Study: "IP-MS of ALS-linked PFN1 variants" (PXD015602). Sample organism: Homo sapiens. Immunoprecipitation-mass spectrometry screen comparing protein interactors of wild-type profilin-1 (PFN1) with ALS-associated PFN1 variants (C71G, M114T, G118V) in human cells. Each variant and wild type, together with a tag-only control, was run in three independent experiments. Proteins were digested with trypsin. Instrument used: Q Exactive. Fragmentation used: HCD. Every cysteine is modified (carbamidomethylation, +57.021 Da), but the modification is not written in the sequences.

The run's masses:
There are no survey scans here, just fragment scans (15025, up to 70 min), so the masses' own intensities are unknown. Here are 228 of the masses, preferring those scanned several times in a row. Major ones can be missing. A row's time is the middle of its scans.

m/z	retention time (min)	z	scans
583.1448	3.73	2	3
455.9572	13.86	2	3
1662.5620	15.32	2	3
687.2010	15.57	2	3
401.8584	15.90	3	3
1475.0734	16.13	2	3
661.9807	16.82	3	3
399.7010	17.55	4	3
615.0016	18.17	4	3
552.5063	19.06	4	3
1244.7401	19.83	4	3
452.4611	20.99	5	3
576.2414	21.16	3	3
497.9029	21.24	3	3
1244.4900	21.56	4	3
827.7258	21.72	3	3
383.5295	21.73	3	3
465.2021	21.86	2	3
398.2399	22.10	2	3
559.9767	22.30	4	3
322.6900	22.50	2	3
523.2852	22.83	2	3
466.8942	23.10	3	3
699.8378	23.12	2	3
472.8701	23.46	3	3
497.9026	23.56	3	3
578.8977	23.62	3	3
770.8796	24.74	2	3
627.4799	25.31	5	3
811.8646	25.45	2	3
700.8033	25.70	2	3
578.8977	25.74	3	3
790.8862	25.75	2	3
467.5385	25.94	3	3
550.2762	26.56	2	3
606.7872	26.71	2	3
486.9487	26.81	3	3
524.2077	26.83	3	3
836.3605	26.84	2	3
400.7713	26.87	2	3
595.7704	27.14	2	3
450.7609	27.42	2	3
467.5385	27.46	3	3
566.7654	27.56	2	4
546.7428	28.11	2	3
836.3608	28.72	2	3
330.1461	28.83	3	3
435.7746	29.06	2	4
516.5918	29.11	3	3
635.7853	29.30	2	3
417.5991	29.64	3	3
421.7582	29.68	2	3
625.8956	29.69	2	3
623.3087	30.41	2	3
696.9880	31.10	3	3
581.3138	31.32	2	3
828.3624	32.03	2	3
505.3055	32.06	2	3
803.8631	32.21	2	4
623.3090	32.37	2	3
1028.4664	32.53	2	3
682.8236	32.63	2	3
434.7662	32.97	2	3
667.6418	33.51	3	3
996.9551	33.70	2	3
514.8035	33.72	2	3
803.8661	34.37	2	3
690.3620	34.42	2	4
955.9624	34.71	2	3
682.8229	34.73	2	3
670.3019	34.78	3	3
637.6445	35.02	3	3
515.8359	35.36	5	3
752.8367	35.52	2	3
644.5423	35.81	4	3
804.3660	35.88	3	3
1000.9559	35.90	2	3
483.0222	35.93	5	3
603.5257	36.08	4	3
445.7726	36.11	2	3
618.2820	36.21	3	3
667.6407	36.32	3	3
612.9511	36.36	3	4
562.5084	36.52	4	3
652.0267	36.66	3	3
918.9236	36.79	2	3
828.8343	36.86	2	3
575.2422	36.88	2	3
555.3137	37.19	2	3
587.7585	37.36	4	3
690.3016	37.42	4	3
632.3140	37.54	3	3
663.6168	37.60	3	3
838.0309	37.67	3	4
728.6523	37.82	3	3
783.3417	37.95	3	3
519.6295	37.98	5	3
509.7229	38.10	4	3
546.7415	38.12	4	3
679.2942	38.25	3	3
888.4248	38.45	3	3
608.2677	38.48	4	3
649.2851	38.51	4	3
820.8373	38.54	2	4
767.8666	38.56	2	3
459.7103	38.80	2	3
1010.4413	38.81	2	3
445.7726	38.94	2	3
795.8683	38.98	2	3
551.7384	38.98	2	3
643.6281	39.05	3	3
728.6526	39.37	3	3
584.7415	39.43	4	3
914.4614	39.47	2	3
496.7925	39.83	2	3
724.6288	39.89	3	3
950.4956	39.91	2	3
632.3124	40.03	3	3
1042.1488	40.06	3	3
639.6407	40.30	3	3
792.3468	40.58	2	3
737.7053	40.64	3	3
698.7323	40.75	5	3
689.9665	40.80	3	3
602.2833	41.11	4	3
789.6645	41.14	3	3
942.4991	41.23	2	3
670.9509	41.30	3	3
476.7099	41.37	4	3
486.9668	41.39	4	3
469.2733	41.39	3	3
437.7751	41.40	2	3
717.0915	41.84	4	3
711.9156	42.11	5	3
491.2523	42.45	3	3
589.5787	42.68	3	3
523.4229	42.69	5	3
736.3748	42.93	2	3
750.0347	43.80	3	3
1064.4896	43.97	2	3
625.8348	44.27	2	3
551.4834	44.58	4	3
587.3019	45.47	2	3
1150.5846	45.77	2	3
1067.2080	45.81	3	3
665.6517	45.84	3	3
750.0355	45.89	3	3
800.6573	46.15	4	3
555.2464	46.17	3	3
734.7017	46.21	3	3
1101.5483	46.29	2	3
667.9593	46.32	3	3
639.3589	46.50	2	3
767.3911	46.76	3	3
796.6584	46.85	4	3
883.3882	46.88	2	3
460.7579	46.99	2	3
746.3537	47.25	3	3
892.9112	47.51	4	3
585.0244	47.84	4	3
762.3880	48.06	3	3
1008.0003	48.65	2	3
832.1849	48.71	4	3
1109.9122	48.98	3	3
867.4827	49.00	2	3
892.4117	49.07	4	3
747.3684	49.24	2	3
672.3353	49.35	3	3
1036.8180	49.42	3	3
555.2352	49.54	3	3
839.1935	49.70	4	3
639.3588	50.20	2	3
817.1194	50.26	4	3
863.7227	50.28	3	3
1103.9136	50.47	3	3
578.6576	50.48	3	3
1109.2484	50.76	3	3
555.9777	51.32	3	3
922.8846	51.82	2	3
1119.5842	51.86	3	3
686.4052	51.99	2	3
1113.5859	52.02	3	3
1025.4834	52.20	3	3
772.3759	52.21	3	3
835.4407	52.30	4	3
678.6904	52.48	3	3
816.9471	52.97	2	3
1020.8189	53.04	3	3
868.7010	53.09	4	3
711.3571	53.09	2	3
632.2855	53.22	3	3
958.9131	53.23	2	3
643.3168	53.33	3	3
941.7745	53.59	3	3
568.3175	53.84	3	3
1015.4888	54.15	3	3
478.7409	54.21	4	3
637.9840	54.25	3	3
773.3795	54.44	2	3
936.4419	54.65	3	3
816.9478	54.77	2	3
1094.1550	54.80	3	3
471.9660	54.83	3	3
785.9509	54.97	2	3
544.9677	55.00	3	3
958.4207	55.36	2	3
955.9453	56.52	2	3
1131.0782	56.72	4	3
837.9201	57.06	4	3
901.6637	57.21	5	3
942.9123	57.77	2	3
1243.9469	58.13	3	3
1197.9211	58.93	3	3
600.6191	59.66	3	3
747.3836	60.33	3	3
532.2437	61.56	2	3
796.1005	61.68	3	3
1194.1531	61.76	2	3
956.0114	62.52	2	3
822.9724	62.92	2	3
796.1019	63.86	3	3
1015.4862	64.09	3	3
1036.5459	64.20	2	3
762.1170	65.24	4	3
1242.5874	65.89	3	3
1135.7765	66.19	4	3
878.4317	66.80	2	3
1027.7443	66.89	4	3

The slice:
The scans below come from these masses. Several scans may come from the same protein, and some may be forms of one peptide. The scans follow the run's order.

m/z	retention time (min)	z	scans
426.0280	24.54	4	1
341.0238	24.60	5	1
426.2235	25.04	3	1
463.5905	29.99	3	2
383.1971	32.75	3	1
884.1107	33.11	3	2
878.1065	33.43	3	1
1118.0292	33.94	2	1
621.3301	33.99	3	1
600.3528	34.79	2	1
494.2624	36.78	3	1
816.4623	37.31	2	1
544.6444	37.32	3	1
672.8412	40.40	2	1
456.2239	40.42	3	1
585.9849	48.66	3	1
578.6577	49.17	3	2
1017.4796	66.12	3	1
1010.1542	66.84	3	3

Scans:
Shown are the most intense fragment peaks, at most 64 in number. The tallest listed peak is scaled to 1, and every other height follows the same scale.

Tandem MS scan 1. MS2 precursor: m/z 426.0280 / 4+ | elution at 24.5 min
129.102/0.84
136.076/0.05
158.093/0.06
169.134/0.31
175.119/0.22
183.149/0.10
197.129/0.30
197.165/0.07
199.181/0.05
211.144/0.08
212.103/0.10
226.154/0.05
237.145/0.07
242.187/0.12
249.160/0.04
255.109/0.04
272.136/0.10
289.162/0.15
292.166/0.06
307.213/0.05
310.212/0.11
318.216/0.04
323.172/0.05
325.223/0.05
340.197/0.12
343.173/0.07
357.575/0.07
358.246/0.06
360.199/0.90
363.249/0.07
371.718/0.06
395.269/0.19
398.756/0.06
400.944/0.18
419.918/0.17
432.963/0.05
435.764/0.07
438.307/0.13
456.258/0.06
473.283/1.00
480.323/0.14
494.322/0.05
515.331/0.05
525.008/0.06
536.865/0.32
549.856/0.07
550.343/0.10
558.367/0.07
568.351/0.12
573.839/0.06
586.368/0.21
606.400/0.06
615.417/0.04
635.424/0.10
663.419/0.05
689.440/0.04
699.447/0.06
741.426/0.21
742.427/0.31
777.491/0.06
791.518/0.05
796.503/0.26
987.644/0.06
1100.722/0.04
Peptide call: KPVLKPNKPLILANR (confidence 99%)
Source protein: Small ribosomal subunit protein mS37 (CHCHD1, Q96BP2)
Peak annotations:
  158.093 y1-NH3
  169.134 int PV-CO
  175.119 y1
  197.129 int PV
  211.144 b4-NH3²⁺
  212.103 int PN
  226.154 b2
  237.145 y4²⁺
  242.187 int LK
  272.136 y2-NH3
  289.162 y2
  307.213 b3-H2O
  310.212 int PVL
  325.223 b3
  340.197 int KPN
  343.173 y3-NH3
  360.199 y3
  398.756 y7²⁺
  438.307 b4
  456.258 y4-NH3
  473.283 y4
  525.008 y14³⁺
  549.856 b10-NH3²⁺
  558.367 b10²⁺
  568.351 y10²⁺
  586.368 y5
  606.400 b11-NH3²⁺
  663.419 int PNKPLI
  699.447 y6
  777.491 b7
  796.503 y7

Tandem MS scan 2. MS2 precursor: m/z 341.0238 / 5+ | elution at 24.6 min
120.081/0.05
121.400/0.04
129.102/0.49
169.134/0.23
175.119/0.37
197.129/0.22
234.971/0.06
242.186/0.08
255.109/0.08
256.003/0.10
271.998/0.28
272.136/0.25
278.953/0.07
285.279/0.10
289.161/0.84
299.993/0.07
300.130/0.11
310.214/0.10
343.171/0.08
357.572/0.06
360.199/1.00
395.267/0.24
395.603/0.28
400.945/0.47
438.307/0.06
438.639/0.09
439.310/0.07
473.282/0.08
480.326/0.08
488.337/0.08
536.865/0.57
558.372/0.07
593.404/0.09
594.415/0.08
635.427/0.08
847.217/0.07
The same neutral mass as scan 1, in a different charge state and at about the same time. The peaks in common include that scan's b4, b10²⁺, y1, y2, y3 and y4.
Peptide call: KPVLKPNKPLILANR (confidence 90%)
Source protein: Small ribosomal subunit protein mS37 (CHCHD1, Q96BP2)
Peak annotations:
  175.119 y1
  272.136 y2-NH3
  289.161 y2
  310.214 int PVL
  343.171 y3-NH3
  360.199 y3
  438.307 b4
  473.282 y4
  558.372 b10²⁺

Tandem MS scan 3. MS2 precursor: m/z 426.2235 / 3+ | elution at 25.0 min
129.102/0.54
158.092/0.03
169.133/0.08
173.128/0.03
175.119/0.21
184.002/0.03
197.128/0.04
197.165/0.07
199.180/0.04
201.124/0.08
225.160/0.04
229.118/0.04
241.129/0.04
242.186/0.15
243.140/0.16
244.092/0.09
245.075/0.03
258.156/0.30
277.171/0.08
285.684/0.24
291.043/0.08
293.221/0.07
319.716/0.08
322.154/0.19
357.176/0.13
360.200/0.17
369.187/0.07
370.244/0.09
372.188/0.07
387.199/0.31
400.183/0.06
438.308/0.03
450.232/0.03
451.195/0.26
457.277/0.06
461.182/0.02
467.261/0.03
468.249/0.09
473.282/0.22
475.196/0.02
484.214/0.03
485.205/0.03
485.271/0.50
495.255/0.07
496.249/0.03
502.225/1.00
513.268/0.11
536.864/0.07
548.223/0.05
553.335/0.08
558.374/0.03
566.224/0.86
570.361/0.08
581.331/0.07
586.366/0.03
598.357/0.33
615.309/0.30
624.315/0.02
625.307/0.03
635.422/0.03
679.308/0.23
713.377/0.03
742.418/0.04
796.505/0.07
Peptide call: LKQDILDEM[Oxidation]R (confidence 98%)
Source protein: Protein enabled homolog (ENAH, Q8N8S7)
Peak annotations:
  158.092 y1-NH3
  175.119 y1
  225.160 b2-NH3
  242.186 b2
  243.140 b4²⁺
  258.156 y2-CH4SO
  322.154 y2
  357.176 int QDI
  370.244 b3
  372.188 int KQD
  387.199 y3-CH4SO
  451.195 y3
  457.277 a4
  467.261 b4-H2O
  468.249 b4-NH3
  485.271 b4
  502.225 y4-CH4SO
  566.224 y4
  570.361 a5
  581.331 b5-NH3
  598.357 b5
  615.309 y5-CH4SO
  679.308 y5
Likely also present: KPVLKPNKPLILANR, charge 4, m/z 426.03; its peaks: y3 360.200, b4 438.308, y4 473.282, y5 586.366, y7 796.505

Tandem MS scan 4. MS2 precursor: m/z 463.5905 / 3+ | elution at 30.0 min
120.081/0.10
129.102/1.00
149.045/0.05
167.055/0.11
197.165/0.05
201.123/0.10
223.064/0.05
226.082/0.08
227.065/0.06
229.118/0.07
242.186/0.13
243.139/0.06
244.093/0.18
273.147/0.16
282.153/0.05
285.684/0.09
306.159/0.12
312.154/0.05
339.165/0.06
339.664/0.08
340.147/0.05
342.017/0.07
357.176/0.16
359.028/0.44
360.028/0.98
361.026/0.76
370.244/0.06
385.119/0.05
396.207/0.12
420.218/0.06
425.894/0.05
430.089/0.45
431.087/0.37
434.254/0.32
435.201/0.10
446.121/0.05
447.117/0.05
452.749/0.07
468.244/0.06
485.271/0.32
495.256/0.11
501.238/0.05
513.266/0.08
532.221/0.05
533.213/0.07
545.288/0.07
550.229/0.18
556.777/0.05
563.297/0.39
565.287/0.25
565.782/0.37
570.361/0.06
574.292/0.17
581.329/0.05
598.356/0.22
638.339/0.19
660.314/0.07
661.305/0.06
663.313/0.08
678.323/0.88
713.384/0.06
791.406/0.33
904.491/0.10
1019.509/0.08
Against scan 3, the neutral mass is about 112.10 Da heavier. Recurring here: that scan's b2, b3, b4, b4²⁺ and b5. Moved by the same mass: that scan's y2 to 434.254 (y3 here), y3 to 563.297 (y4 here), y4 to 678.323 (y5 here), y5 to 791.406 (y6 here).
Peptide call: LKQDILDEMRK (confidence 99%)
Source protein: Protein enabled homolog (ENAH, Q8N8S7)
Peak annotations:
  129.102 y1-H2O
  201.123 int DI-CO
  229.118 int DI
  242.186 b2
  243.139 b4²⁺
  244.093 int QD
  273.147 y4-H2O²⁺
  282.153 y4²⁺
  339.664 y5²⁺
  357.176 int QDI
  370.244 b3
  396.207 y6²⁺
  425.894 y10³⁺
  434.254 y3
  452.749 y7²⁺
  468.244 b4-NH3
  485.271 b4
  532.221 int DEMR
  545.288 y4-H2O
  563.297 y4
  565.287 y9-H2O²⁺
  565.782 y9-NH3²⁺
  570.361 a5
  574.292 y9²⁺
  581.329 b5-NH3
  598.356 b5
  638.339 y10²⁺
  660.314 y5-H2O
  678.323 y5
  791.406 y6
  904.491 y7
  1019.509 y8

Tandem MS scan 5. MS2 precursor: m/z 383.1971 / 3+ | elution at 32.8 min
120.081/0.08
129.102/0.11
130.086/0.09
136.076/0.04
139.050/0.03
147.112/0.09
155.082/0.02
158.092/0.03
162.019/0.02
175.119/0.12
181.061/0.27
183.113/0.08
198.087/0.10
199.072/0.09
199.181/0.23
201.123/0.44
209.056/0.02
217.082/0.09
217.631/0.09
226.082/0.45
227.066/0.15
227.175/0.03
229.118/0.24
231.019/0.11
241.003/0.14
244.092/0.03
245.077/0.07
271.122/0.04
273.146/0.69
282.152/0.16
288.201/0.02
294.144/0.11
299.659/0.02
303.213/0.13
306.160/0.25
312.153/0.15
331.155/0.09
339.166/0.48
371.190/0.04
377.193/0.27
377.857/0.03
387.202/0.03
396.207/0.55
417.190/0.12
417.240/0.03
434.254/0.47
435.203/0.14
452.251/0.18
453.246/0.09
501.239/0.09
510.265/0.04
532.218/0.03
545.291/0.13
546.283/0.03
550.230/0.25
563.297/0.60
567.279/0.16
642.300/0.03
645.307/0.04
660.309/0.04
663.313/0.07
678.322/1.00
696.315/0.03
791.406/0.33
Compared with scan 4, this peptide measures about 241.18 Da lighter. Recurring here: that scan's y3, y4, y4²⁺, y5, y6 and y6²⁺. Moved by the same mass: scan 4's b4 to 244.092 (b2 here).
Peptide call: QDILDEMRK (confidence 99%)
Source protein: Protein enabled homolog (ENAH, Q8N8S7)
Peak annotations:
  129.102 y1-H2O
  130.086 y1-NH3
  147.112 y1
  199.181 int IL-CO
  201.123 int DI-CO
  217.082 int DE-CO
  217.631 y3²⁺
  226.082 b2-H2O
  227.066 b2-NH3
  227.175 int IL
  229.118 int DI
  244.092 b2
  245.077 int DE
  273.146 y4-H2O²⁺
  282.152 y4²⁺
  303.213 y2
  331.155 y5-NH3²⁺
  339.166 b3-H2O
  377.193 precursor-H2O³⁺
  387.202 y6-H2O²⁺
  396.207 y6²⁺
  417.190 int EMR
  434.254 y3
  452.251 b4-H2O
  501.239 b8²⁺
  510.265 y8²⁺
  532.218 int DEMR
  563.297 y4
  567.279 b5-H2O
  660.309 y5-H2O
  678.322 y5
  696.315 b6-H2O
  791.406 y6

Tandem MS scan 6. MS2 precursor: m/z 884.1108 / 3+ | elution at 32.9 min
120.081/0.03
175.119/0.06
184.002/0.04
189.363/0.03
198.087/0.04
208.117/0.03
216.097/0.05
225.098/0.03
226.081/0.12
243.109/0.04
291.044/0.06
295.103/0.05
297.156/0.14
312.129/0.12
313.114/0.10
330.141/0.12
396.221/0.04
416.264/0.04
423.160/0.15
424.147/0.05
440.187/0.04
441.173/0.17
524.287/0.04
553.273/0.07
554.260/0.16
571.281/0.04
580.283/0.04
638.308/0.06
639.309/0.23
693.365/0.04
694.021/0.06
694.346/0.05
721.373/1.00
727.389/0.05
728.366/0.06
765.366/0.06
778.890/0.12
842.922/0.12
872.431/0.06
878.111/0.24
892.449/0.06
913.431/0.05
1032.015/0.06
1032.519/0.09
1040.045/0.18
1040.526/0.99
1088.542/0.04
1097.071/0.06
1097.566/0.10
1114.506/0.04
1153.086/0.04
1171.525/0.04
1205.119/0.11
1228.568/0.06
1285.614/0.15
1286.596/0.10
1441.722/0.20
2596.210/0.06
Peptide call: QNSQLPAQVQN[Deamidated]GPSQEELEIQRR (confidence 90%)
Source protein: Protein enabled homolog (ENAH, Q8N8S7)
Peak annotations:
  175.119 y1
  198.087 int SQ-H2O
  216.097 int SQ
  225.098 b2-H2O
  226.081 b2-NH3
  243.109 b2
  297.156 int PAQ
  312.129 b3-H2O
  313.114 b3-NH3
  330.141 b3
  396.221 int PAQV
  440.187 b4-H2O
  441.173 b4-NH3
  553.273 b5-H2O
  554.260 b5-NH3
  571.281 b5
  639.309 int PAQVQN[Deamidated]
  721.373 y12²⁺
  778.890 y13²⁺
  842.922 y14²⁺
  878.111 precursor-H2O³⁺
  892.449 y15²⁺
  1032.015 y18-NH3²⁺
  1032.519 y18-NH3²⁺ M+1
  1040.526 y18²⁺
  1088.542 y19-NH3²⁺
  1097.071 y19²⁺
  1097.566 y19²⁺ M+1
  1441.722 y12

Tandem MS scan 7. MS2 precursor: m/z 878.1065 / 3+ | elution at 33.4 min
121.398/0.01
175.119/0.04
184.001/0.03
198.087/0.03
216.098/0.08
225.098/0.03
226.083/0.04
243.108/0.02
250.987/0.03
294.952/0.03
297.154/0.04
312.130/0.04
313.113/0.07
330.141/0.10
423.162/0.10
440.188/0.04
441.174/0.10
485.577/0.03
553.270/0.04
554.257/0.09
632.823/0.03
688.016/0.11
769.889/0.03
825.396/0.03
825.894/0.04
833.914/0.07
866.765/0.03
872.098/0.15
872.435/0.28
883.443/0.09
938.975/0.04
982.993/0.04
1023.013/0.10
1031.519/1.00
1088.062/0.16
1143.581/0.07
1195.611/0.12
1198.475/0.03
Peptide call: no confident match

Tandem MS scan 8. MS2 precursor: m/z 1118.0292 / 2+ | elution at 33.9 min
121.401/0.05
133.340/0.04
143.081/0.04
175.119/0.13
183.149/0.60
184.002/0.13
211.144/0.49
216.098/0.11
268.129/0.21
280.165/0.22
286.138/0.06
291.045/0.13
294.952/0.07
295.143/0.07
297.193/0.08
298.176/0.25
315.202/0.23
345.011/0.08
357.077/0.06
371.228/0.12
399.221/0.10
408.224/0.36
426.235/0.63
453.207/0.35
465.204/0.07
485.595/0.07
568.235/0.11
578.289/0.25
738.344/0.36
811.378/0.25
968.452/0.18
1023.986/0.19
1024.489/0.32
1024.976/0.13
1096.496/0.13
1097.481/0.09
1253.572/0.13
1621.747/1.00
Peptide call: STPLSQPSANGVQTEGLDYDR (confidence 90%)
Source protein: Protein enabled homolog (ENAH, Q8N8S7)
Peak annotations:
  175.119 y1
  268.129 b3-H2O
  280.165 int PLS-H2O
  286.138 b3
  298.176 int PLS
  371.228 a4
  399.221 b4
  426.235 int PLSQ
  453.207 y3
  568.235 y4
  738.344 y6
  811.378 y15²⁺
  1023.986 y19²⁺
  1024.489 y19²⁺ M+1
  1096.496 y9
  1621.747 y15

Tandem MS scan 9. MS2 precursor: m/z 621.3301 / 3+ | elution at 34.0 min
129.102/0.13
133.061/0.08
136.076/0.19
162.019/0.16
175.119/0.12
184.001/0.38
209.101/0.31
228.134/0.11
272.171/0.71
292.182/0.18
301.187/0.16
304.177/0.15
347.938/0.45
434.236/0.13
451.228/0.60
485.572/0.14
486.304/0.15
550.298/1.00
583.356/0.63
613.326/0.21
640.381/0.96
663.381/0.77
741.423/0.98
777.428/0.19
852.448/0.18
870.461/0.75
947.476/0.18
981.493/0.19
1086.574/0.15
Peptide call: HALEVLNSQETGPTLPR (confidence 99%)
Source protein: Protein enabled homolog (ENAH, Q8N8S7)
Peak annotations:
  175.119 y1
  209.101 b2
  228.134 int LN
  272.171 y2
  292.182 y5²⁺
  304.177 b3-H2O
  451.228 b4
  486.304 y4
  550.298 b5
  583.356 y5
  640.381 y6
  663.381 b6
  741.423 y7
  777.428 b7
  852.448 y8-H2O
  870.461 y8
  981.493 y9-NH3

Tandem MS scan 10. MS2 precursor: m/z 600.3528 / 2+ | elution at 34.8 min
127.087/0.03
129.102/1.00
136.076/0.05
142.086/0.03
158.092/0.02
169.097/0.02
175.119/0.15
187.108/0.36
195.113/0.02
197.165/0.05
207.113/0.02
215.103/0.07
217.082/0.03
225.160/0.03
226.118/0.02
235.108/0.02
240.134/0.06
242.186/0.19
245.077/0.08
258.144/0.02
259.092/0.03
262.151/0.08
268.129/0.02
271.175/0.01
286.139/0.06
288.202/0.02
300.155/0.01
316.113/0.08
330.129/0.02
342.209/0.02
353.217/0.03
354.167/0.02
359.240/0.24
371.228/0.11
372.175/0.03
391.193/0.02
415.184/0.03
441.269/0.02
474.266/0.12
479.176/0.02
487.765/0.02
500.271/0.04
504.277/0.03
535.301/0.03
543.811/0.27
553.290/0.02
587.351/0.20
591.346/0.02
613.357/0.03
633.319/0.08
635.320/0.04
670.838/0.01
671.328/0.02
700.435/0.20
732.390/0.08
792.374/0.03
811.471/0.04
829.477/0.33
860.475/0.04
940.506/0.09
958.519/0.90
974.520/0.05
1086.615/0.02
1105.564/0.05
Peptide call: LKEELIDAIR (confidence 99%)
Source protein: Protein enabled homolog (ENAH, Q8N8S7)
Peak annotations:
  158.092 y1-NH3
  175.119 y1
  225.160 b2-NH3
  240.134 int KE-H2O
  242.186 b2
  258.144 int KE
  259.092 int EE
  271.175 y2-NH3
  288.202 y2
  300.155 int IDA
  353.217 b3-H2O
  354.167 int EEL-H2O
  359.240 y3
  371.228 b3
  372.175 int EEL
  474.266 y4
  500.271 b4
  535.301 y9-NH3²⁺
  543.811 y9²⁺
  587.351 y5
  591.346 precursor-H2O²⁺
  613.357 b5
  700.435 y6
  811.471 y7-H2O
  829.477 y7
  940.506 y8-H2O
  958.519 y8
  1086.615 y9
Likely also present: DVDEAYMNKVELESR, charge 3, m/z 599.95; its peaks: b2 215.103, y2 262.151, b3 330.129, y3 391.193, y4 504.277, y5 633.319, y6 732.390, y8 974.520, y9 1105.564

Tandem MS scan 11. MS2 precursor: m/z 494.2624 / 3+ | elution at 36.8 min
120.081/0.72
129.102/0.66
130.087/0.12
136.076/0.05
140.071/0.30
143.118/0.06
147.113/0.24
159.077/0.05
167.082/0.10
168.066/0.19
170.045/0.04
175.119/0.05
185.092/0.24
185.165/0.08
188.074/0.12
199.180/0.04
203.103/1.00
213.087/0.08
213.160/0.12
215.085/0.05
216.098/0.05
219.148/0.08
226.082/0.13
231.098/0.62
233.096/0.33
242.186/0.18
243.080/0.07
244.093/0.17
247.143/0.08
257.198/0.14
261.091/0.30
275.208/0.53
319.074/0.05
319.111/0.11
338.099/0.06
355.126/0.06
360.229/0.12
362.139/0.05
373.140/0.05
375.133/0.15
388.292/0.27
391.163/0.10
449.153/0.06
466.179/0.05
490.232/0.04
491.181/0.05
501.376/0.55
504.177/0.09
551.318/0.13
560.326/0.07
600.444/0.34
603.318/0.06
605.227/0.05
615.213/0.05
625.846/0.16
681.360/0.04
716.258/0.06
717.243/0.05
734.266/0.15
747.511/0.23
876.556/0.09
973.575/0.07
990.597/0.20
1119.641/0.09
Peptide call: TEMENEFVLIKK (confidence 99%)
Source protein: Keratin, type II cytoskeletal 8 (KRT8, P05787) (or a close relative)
Peak annotations:
  120.081 imm. F
  129.102 y1-H2O
  130.087 y1-NH3
  147.113 y1
  185.165 int VL-CO
  203.103 a2
  213.087 b2-H2O
  213.160 int VL
  216.098 int EN-CO
  219.148 int FV-CO
  226.082 int EN-H2O
  231.098 b2
  233.096 int EM-CO
  242.186 int IK
  243.080 int EM-H2O
  244.093 int EN
  247.143 int FV
  257.198 y2-H2O
  261.091 int EM
  275.208 y2
  360.229 int FVL
  362.139 b3
  375.133 int MEN
  388.292 y3
  391.163 int NEF
  490.232 int NEFV
  491.181 b4
  501.376 y4
  504.177 int EMEN
  551.318 y9-H2O²⁺
  560.326 y9²⁺
  600.444 y5
  605.227 b5
  625.846 y10²⁺
  681.360 y11-H2O²⁺
  716.258 b6-H2O
  717.243 b6-NH3
  734.266 b6
  747.511 y6
  876.556 y7
  973.575 y8-NH3
  990.597 y8
  1119.641 y9

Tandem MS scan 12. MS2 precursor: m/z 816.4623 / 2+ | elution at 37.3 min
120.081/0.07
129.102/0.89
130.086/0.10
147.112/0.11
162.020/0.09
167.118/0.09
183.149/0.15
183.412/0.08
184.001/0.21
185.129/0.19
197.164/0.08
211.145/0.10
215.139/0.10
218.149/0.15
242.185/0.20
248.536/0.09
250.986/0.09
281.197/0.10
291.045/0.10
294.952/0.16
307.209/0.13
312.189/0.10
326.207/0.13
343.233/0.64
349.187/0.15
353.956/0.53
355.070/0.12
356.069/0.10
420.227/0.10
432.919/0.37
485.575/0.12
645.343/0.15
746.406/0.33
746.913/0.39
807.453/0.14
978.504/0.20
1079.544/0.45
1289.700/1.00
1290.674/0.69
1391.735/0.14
Peptide call: KLTPITYPQGLAMAK (confidence 99%)
Source protein: Ras-related C3 botulinum toxin substrate 1 (RAC1, P63000)
Peak annotations:
  129.102 y1-H2O
  130.086 y1-NH3
  147.112 y1
  218.149 y2
  242.185 b2
  312.189 int LTP
  326.207 b3-NH3
  343.233 b3
  349.187 y3
  420.227 y4
  645.343 y12²⁺
  807.453 precursor-H2O²⁺
  978.504 y9
  1079.544 y10
  1289.700 y12

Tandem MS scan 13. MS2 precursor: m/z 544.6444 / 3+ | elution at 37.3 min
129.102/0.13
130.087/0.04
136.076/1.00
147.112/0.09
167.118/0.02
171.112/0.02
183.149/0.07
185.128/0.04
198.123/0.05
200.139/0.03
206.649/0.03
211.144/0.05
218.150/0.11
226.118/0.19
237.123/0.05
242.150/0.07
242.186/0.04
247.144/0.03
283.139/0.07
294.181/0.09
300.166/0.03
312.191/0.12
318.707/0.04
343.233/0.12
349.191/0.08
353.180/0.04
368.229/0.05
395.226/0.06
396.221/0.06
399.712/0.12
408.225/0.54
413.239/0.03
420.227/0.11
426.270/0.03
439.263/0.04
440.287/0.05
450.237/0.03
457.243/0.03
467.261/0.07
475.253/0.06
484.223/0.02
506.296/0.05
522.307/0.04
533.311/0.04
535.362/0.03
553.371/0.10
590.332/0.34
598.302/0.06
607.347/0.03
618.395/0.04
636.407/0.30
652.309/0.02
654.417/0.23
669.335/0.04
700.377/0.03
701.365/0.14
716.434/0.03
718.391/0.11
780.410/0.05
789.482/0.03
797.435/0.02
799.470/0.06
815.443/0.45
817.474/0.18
The same neutral mass as scan 12, in a different charge state and at about the same time. Recurring here: that scan's b2, b3, y1, y2, y3 and y4.
Peptide call: KLTPITYPQGLAMAK (confidence 99%)
Source protein: Ras-related C3 botulinum toxin substrate 1 (RAC1, P63000)
Peak annotations:
  129.102 y1-H2O
  130.087 y1-NH3
  136.076 imm. Y
  147.112 y1
  171.112 int GL
  183.149 int PI-CO
  185.128 int LA
  198.123 int PQ-CO
  200.139 y2-H2O
  211.144 int PI
  218.150 y2
  226.118 int PQ
  242.150 int GLA
  242.186 b2
  283.139 int PQG
  294.181 int LTP-H2O
  312.191 int LTP
  318.707 b6-H2O²⁺
  343.233 b3
  349.191 y3
  396.221 int PQGL
  399.712 y8-NH3²⁺
  408.225 y8²⁺
  413.239 int TPIT
  420.227 y4
  440.287 b4
  467.261 int PQGLA
  475.253 int PITY
  533.311 y5
  535.362 b5-H2O
  553.371 b5
  590.332 y6
  598.302 int PQGLAM
  636.407 b6-H2O
  654.417 b6
  701.365 y7-NH3
  718.391 y7
  789.482 a7
  799.470 b7-H2O
  815.443 y8
  817.474 b7

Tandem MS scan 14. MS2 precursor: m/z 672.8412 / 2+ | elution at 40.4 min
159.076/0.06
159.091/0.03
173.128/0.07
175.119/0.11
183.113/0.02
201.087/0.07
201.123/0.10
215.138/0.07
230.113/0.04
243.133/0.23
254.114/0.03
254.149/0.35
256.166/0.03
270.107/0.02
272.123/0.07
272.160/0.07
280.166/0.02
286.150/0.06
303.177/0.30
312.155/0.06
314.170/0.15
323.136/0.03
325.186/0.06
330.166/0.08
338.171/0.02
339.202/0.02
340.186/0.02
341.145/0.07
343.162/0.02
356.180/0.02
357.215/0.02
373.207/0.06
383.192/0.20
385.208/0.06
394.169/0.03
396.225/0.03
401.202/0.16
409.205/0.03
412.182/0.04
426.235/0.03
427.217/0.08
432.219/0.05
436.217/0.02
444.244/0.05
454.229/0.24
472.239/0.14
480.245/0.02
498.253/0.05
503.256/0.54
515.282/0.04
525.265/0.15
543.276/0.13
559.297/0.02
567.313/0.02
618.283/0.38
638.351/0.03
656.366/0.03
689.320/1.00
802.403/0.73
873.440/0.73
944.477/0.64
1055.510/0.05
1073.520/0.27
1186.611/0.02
Peptide call: ASLEAAIADAEQR (confidence 99%)
Source protein: Keratin, type II cytoskeletal 8 (KRT8, P05787) (or a close relative)
Peak annotations:
  159.076 b2
  173.128 int SL-CO
  175.119 y1
  183.113 int SL-H2O
  201.087 int EA
  201.123 int SL
  215.138 int LE-CO
  243.133 int LE
  254.114 int EAA-H2O
  254.149 b3-H2O
  256.166 int AAI
  272.123 int EAA
  272.160 b3
  286.150 y2-NH3
  303.177 y2
  312.155 int SLE-H2O
  314.170 int LEA
  330.166 int SLE
  373.207 a4
  383.192 b4-H2O
  385.208 int LEAA
  401.202 b4
  432.219 y3
  444.244 a5
  454.229 b5-H2O
  472.239 b5
  503.256 y4
  515.282 a6
  525.265 b6-H2O
  543.276 b6
  618.283 y5
  638.351 b7-H2O
  656.366 b7
  689.320 y6
  802.403 y7
  873.440 y8
  944.477 y9
  1055.510 y10-H2O
  1073.520 y10
  1186.611 y11

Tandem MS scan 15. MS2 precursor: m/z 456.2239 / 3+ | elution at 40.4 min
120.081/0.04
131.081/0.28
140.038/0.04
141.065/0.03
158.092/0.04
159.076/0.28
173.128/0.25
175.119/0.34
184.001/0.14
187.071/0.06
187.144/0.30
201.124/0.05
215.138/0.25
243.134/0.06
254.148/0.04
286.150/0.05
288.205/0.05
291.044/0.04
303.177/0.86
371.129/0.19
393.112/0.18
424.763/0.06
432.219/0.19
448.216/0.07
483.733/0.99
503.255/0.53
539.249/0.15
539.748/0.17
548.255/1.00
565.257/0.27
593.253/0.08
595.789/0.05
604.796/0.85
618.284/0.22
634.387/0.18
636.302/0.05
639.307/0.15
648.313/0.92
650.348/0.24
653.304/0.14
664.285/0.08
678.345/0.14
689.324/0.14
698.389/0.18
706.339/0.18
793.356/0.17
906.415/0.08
Peptide call: no peptide assigned

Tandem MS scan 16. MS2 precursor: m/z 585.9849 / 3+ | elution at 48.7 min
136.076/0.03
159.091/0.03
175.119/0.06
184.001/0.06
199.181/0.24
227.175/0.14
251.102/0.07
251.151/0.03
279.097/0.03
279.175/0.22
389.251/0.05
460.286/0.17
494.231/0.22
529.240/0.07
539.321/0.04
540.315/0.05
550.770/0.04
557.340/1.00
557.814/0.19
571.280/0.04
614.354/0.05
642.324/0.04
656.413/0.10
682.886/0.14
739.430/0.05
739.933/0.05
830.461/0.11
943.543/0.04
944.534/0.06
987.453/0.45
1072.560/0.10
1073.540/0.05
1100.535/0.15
Peptide call: DYLHLPPEIVPATLR plus a sodium ion in place of a proton (+21.982 Da), site not determined (confidence 90%)
Source protein: Small ribosomal subunit protein eS10 (RPS10, P46783)
Peak annotations:
  136.076 imm. Y
  175.119 y1
  251.102 a2
  251.151 int LH
  279.097 b2
  279.175 y5²⁺
  389.251 y3
  460.286 y4
  494.231 b8²⁺
  529.240 b4
  540.315 y5-NH3
  550.770 b9²⁺
  557.340 y5
  557.814 y10²⁺
  614.354 y11²⁺
  642.324 b5
  656.413 y6
  682.886 y12²⁺
  739.430 y13²⁺
  739.933 y13²⁺ M+1
  987.453 b8
  1100.535 b9

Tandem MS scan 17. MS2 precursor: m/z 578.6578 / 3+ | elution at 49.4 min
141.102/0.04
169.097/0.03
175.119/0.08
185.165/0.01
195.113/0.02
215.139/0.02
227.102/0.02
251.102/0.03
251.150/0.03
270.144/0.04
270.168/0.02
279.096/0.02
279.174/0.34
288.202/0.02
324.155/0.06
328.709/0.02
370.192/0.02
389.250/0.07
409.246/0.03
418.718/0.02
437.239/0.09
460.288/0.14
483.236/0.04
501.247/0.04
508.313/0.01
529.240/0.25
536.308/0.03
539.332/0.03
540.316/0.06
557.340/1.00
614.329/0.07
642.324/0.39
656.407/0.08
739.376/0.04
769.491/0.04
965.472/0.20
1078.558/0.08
Compared with scan 16, the neutral mass is about 21.98 Da lighter. Shared peaks include that scan's b4, b5, y1, y3, y4, y5, y5²⁺ and y6. Moved by the same mass, divided by the ion's charge: scan 16's b8 to 965.472, b8²⁺ to 483.236, b9 to 1078.558.
Peptide call: DYLHLPPEIVPATLR (confidence 99%)
Source protein: Small ribosomal subunit protein eS10 (RPS10, P46783)
Peak annotations:
  141.102 int PA-CO
  169.097 int PA
  175.119 y1
  195.113 int PP
  215.139 int TL
  227.102 int PE
  251.102 a2
  251.150 int LH
  270.144 int PAT
  270.168 y5-H2O²⁺
  279.096 b2
  279.174 y5²⁺
  288.202 y2
  324.155 int PPE
  328.709 y6²⁺
  370.192 b6²⁺
  389.250 y3
  418.718 b7²⁺
  437.239 int LPPE
  460.288 y4
  483.236 b8²⁺
  501.247 a4
  529.240 b4
  536.308 int PPEIV
  539.332 y5-H2O
  540.316 y5-NH3
  557.340 y5
  614.329 a5
  642.324 b5
  656.407 y6
  739.376 b6
  769.491 y7
  965.472 b8
  1078.558 b9

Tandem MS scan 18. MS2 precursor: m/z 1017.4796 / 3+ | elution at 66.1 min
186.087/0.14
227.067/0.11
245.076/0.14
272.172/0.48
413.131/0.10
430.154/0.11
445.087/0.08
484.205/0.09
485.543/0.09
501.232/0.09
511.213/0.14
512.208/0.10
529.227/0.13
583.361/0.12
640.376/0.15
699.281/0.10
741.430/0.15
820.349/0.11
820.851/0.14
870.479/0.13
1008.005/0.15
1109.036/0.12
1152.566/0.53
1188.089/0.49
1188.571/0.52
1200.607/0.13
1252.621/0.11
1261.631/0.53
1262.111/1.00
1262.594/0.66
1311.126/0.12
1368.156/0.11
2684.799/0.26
Compared with scan 9, this peptide measures about 1188.45 Da heavier. Recurring here: that scan's y2, y5, y6, y7 and y8.
Peptide call: EDANVFASAMMHALEVLNSQETGPTLPR + a sodium ion in place of a proton (+21.982 Da) (site open) (confidence 90%)
Source protein: Protein enabled homolog (ENAH, Q8N8S7)
Peak annotations:
  186.087 int AN
  227.067 b2-H2O
  245.076 b2
  272.172 y2
  413.131 b4-NH3
  430.154 b4
  501.232 a5
  511.213 b5-H2O
  512.208 b5-NH3
  529.227 b5
  583.361 y5
  640.376 y6
  741.430 y7
  820.349 b15²⁺
  820.851 b15²⁺ M+1
  870.479 y8
  1008.005 y18²⁺
  1109.036 y20²⁺
  1152.566 y21²⁺
  1188.089 y22²⁺
  1252.621 y23-H2O²⁺
  1261.631 y23²⁺
  1311.126 y24²⁺
  1368.156 y25²⁺

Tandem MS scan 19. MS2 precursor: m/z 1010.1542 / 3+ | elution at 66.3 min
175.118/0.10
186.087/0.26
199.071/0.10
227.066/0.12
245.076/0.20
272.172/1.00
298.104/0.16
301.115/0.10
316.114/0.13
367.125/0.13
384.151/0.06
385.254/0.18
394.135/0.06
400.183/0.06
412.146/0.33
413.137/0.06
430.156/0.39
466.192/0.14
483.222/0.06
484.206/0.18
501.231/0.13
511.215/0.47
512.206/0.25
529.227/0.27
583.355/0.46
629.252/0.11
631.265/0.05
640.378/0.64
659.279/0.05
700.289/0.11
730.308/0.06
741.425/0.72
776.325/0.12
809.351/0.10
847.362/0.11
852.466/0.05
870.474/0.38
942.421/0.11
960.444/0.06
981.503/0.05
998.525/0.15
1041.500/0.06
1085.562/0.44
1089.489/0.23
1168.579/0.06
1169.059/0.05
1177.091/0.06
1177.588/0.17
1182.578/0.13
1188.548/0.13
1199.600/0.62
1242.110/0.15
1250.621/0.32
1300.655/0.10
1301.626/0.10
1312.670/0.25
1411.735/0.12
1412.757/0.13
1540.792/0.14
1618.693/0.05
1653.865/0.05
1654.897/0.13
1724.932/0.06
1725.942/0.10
Compared with scan 18, this peptide measures about 21.98 Da lighter. Recurring here: scan 18's b2, b4, b5, y2, y5, y6, y7 and y8. Moved by the same mass, divided by the ion's charge: scan 18's b15²⁺ to 809.351, y22²⁺ to 1177.091, y23²⁺ to 1250.621.
Peptide call: EDANVFASAMMHALEVLNSQETGPTLPR (confidence 99%)
Source protein: Protein enabled homolog (ENAH, Q8N8S7)
Peak annotations:
  175.118 y1
  186.087 int AN
  227.066 b2-H2O
  245.076 b2
  272.172 y2
  298.104 b3-H2O
  301.115 int DAN
  316.114 b3
  385.254 y3
  400.183 int DANV
  412.146 b4-H2O
  430.156 b4
  501.231 a5
  511.215 b5-H2O
  529.227 b5
  583.355 y5
  640.378 y6
  730.308 b7-NH3
  741.425 y7
  809.351 b15²⁺
  852.466 y8-H2O
  870.474 y8
  981.503 y9-NH3
  998.525 y9
  1085.562 y10
  1168.579 y22-NH3²⁺
  1177.091 y22²⁺
  1182.578 y11-NH3
  1199.600 y11
  1242.110 y23-NH3²⁺
  1250.621 y23²⁺
  1312.670 y12
  1411.735 y13
  1540.792 y14
  1653.865 y15
  1724.932 y16
  1725.942 y16 M+1

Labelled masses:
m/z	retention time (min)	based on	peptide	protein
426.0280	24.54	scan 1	KPVLKPNKPLILANR	CHCHD1
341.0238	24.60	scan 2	KPVLKPNKPLILANR	CHCHD1
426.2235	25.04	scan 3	LKQDILDEM[Oxidation]R	ENAH
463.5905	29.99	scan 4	LKQDILDEMRK	ENAH
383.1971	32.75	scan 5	QDILDEMRK	ENAH
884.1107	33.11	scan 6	QNSQLPAQVQN[Deamidated]GPSQEELEIQRR	ENAH
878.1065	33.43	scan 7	not assigned	-
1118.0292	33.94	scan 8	STPLSQPSANGVQTEGLDYDR	ENAH
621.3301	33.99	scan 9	HALEVLNSQETGPTLPR	ENAH
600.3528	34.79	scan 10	LKEELIDAIR	ENAH
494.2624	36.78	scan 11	TEMENEFVLIKK	KRT8 (or a close relative)
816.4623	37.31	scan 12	KLTPITYPQGLAMAK	RAC1
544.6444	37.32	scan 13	KLTPITYPQGLAMAK	RAC1
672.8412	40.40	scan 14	ASLEAAIADAEQR	KRT8 (or a close relative)
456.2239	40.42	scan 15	not assigned	-
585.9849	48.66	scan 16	DYLHLPPEIVPATLR with a sodium ion in place of a proton (+21.982 Da); the site is not settled	RPS10
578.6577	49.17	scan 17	DYLHLPPEIVPATLR	RPS10
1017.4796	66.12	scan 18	EDANVFASAMMHALEVLNSQETGPTLPR plus a sodium ion in place of a proton (+21.982 Da), site not determined	ENAH
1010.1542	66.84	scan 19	EDANVFASAMMHALEVLNSQETGPTLPR	ENAH

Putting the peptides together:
- Scans 3, 4, 5, 6, 8, 9, 10, 18 and 19: 8 peptides of Protein enabled homolog (ENAH, Q8N8S7). These scans cover residues 95-145, 537-568 and 573-582 of its 591 residues.
- Scans 11 and 14: 2 peptides of Keratin, type II cytoskeletal 8 (KRT8, P05787). These scans cover residues 187-198 and 329-341 of its 483 residues.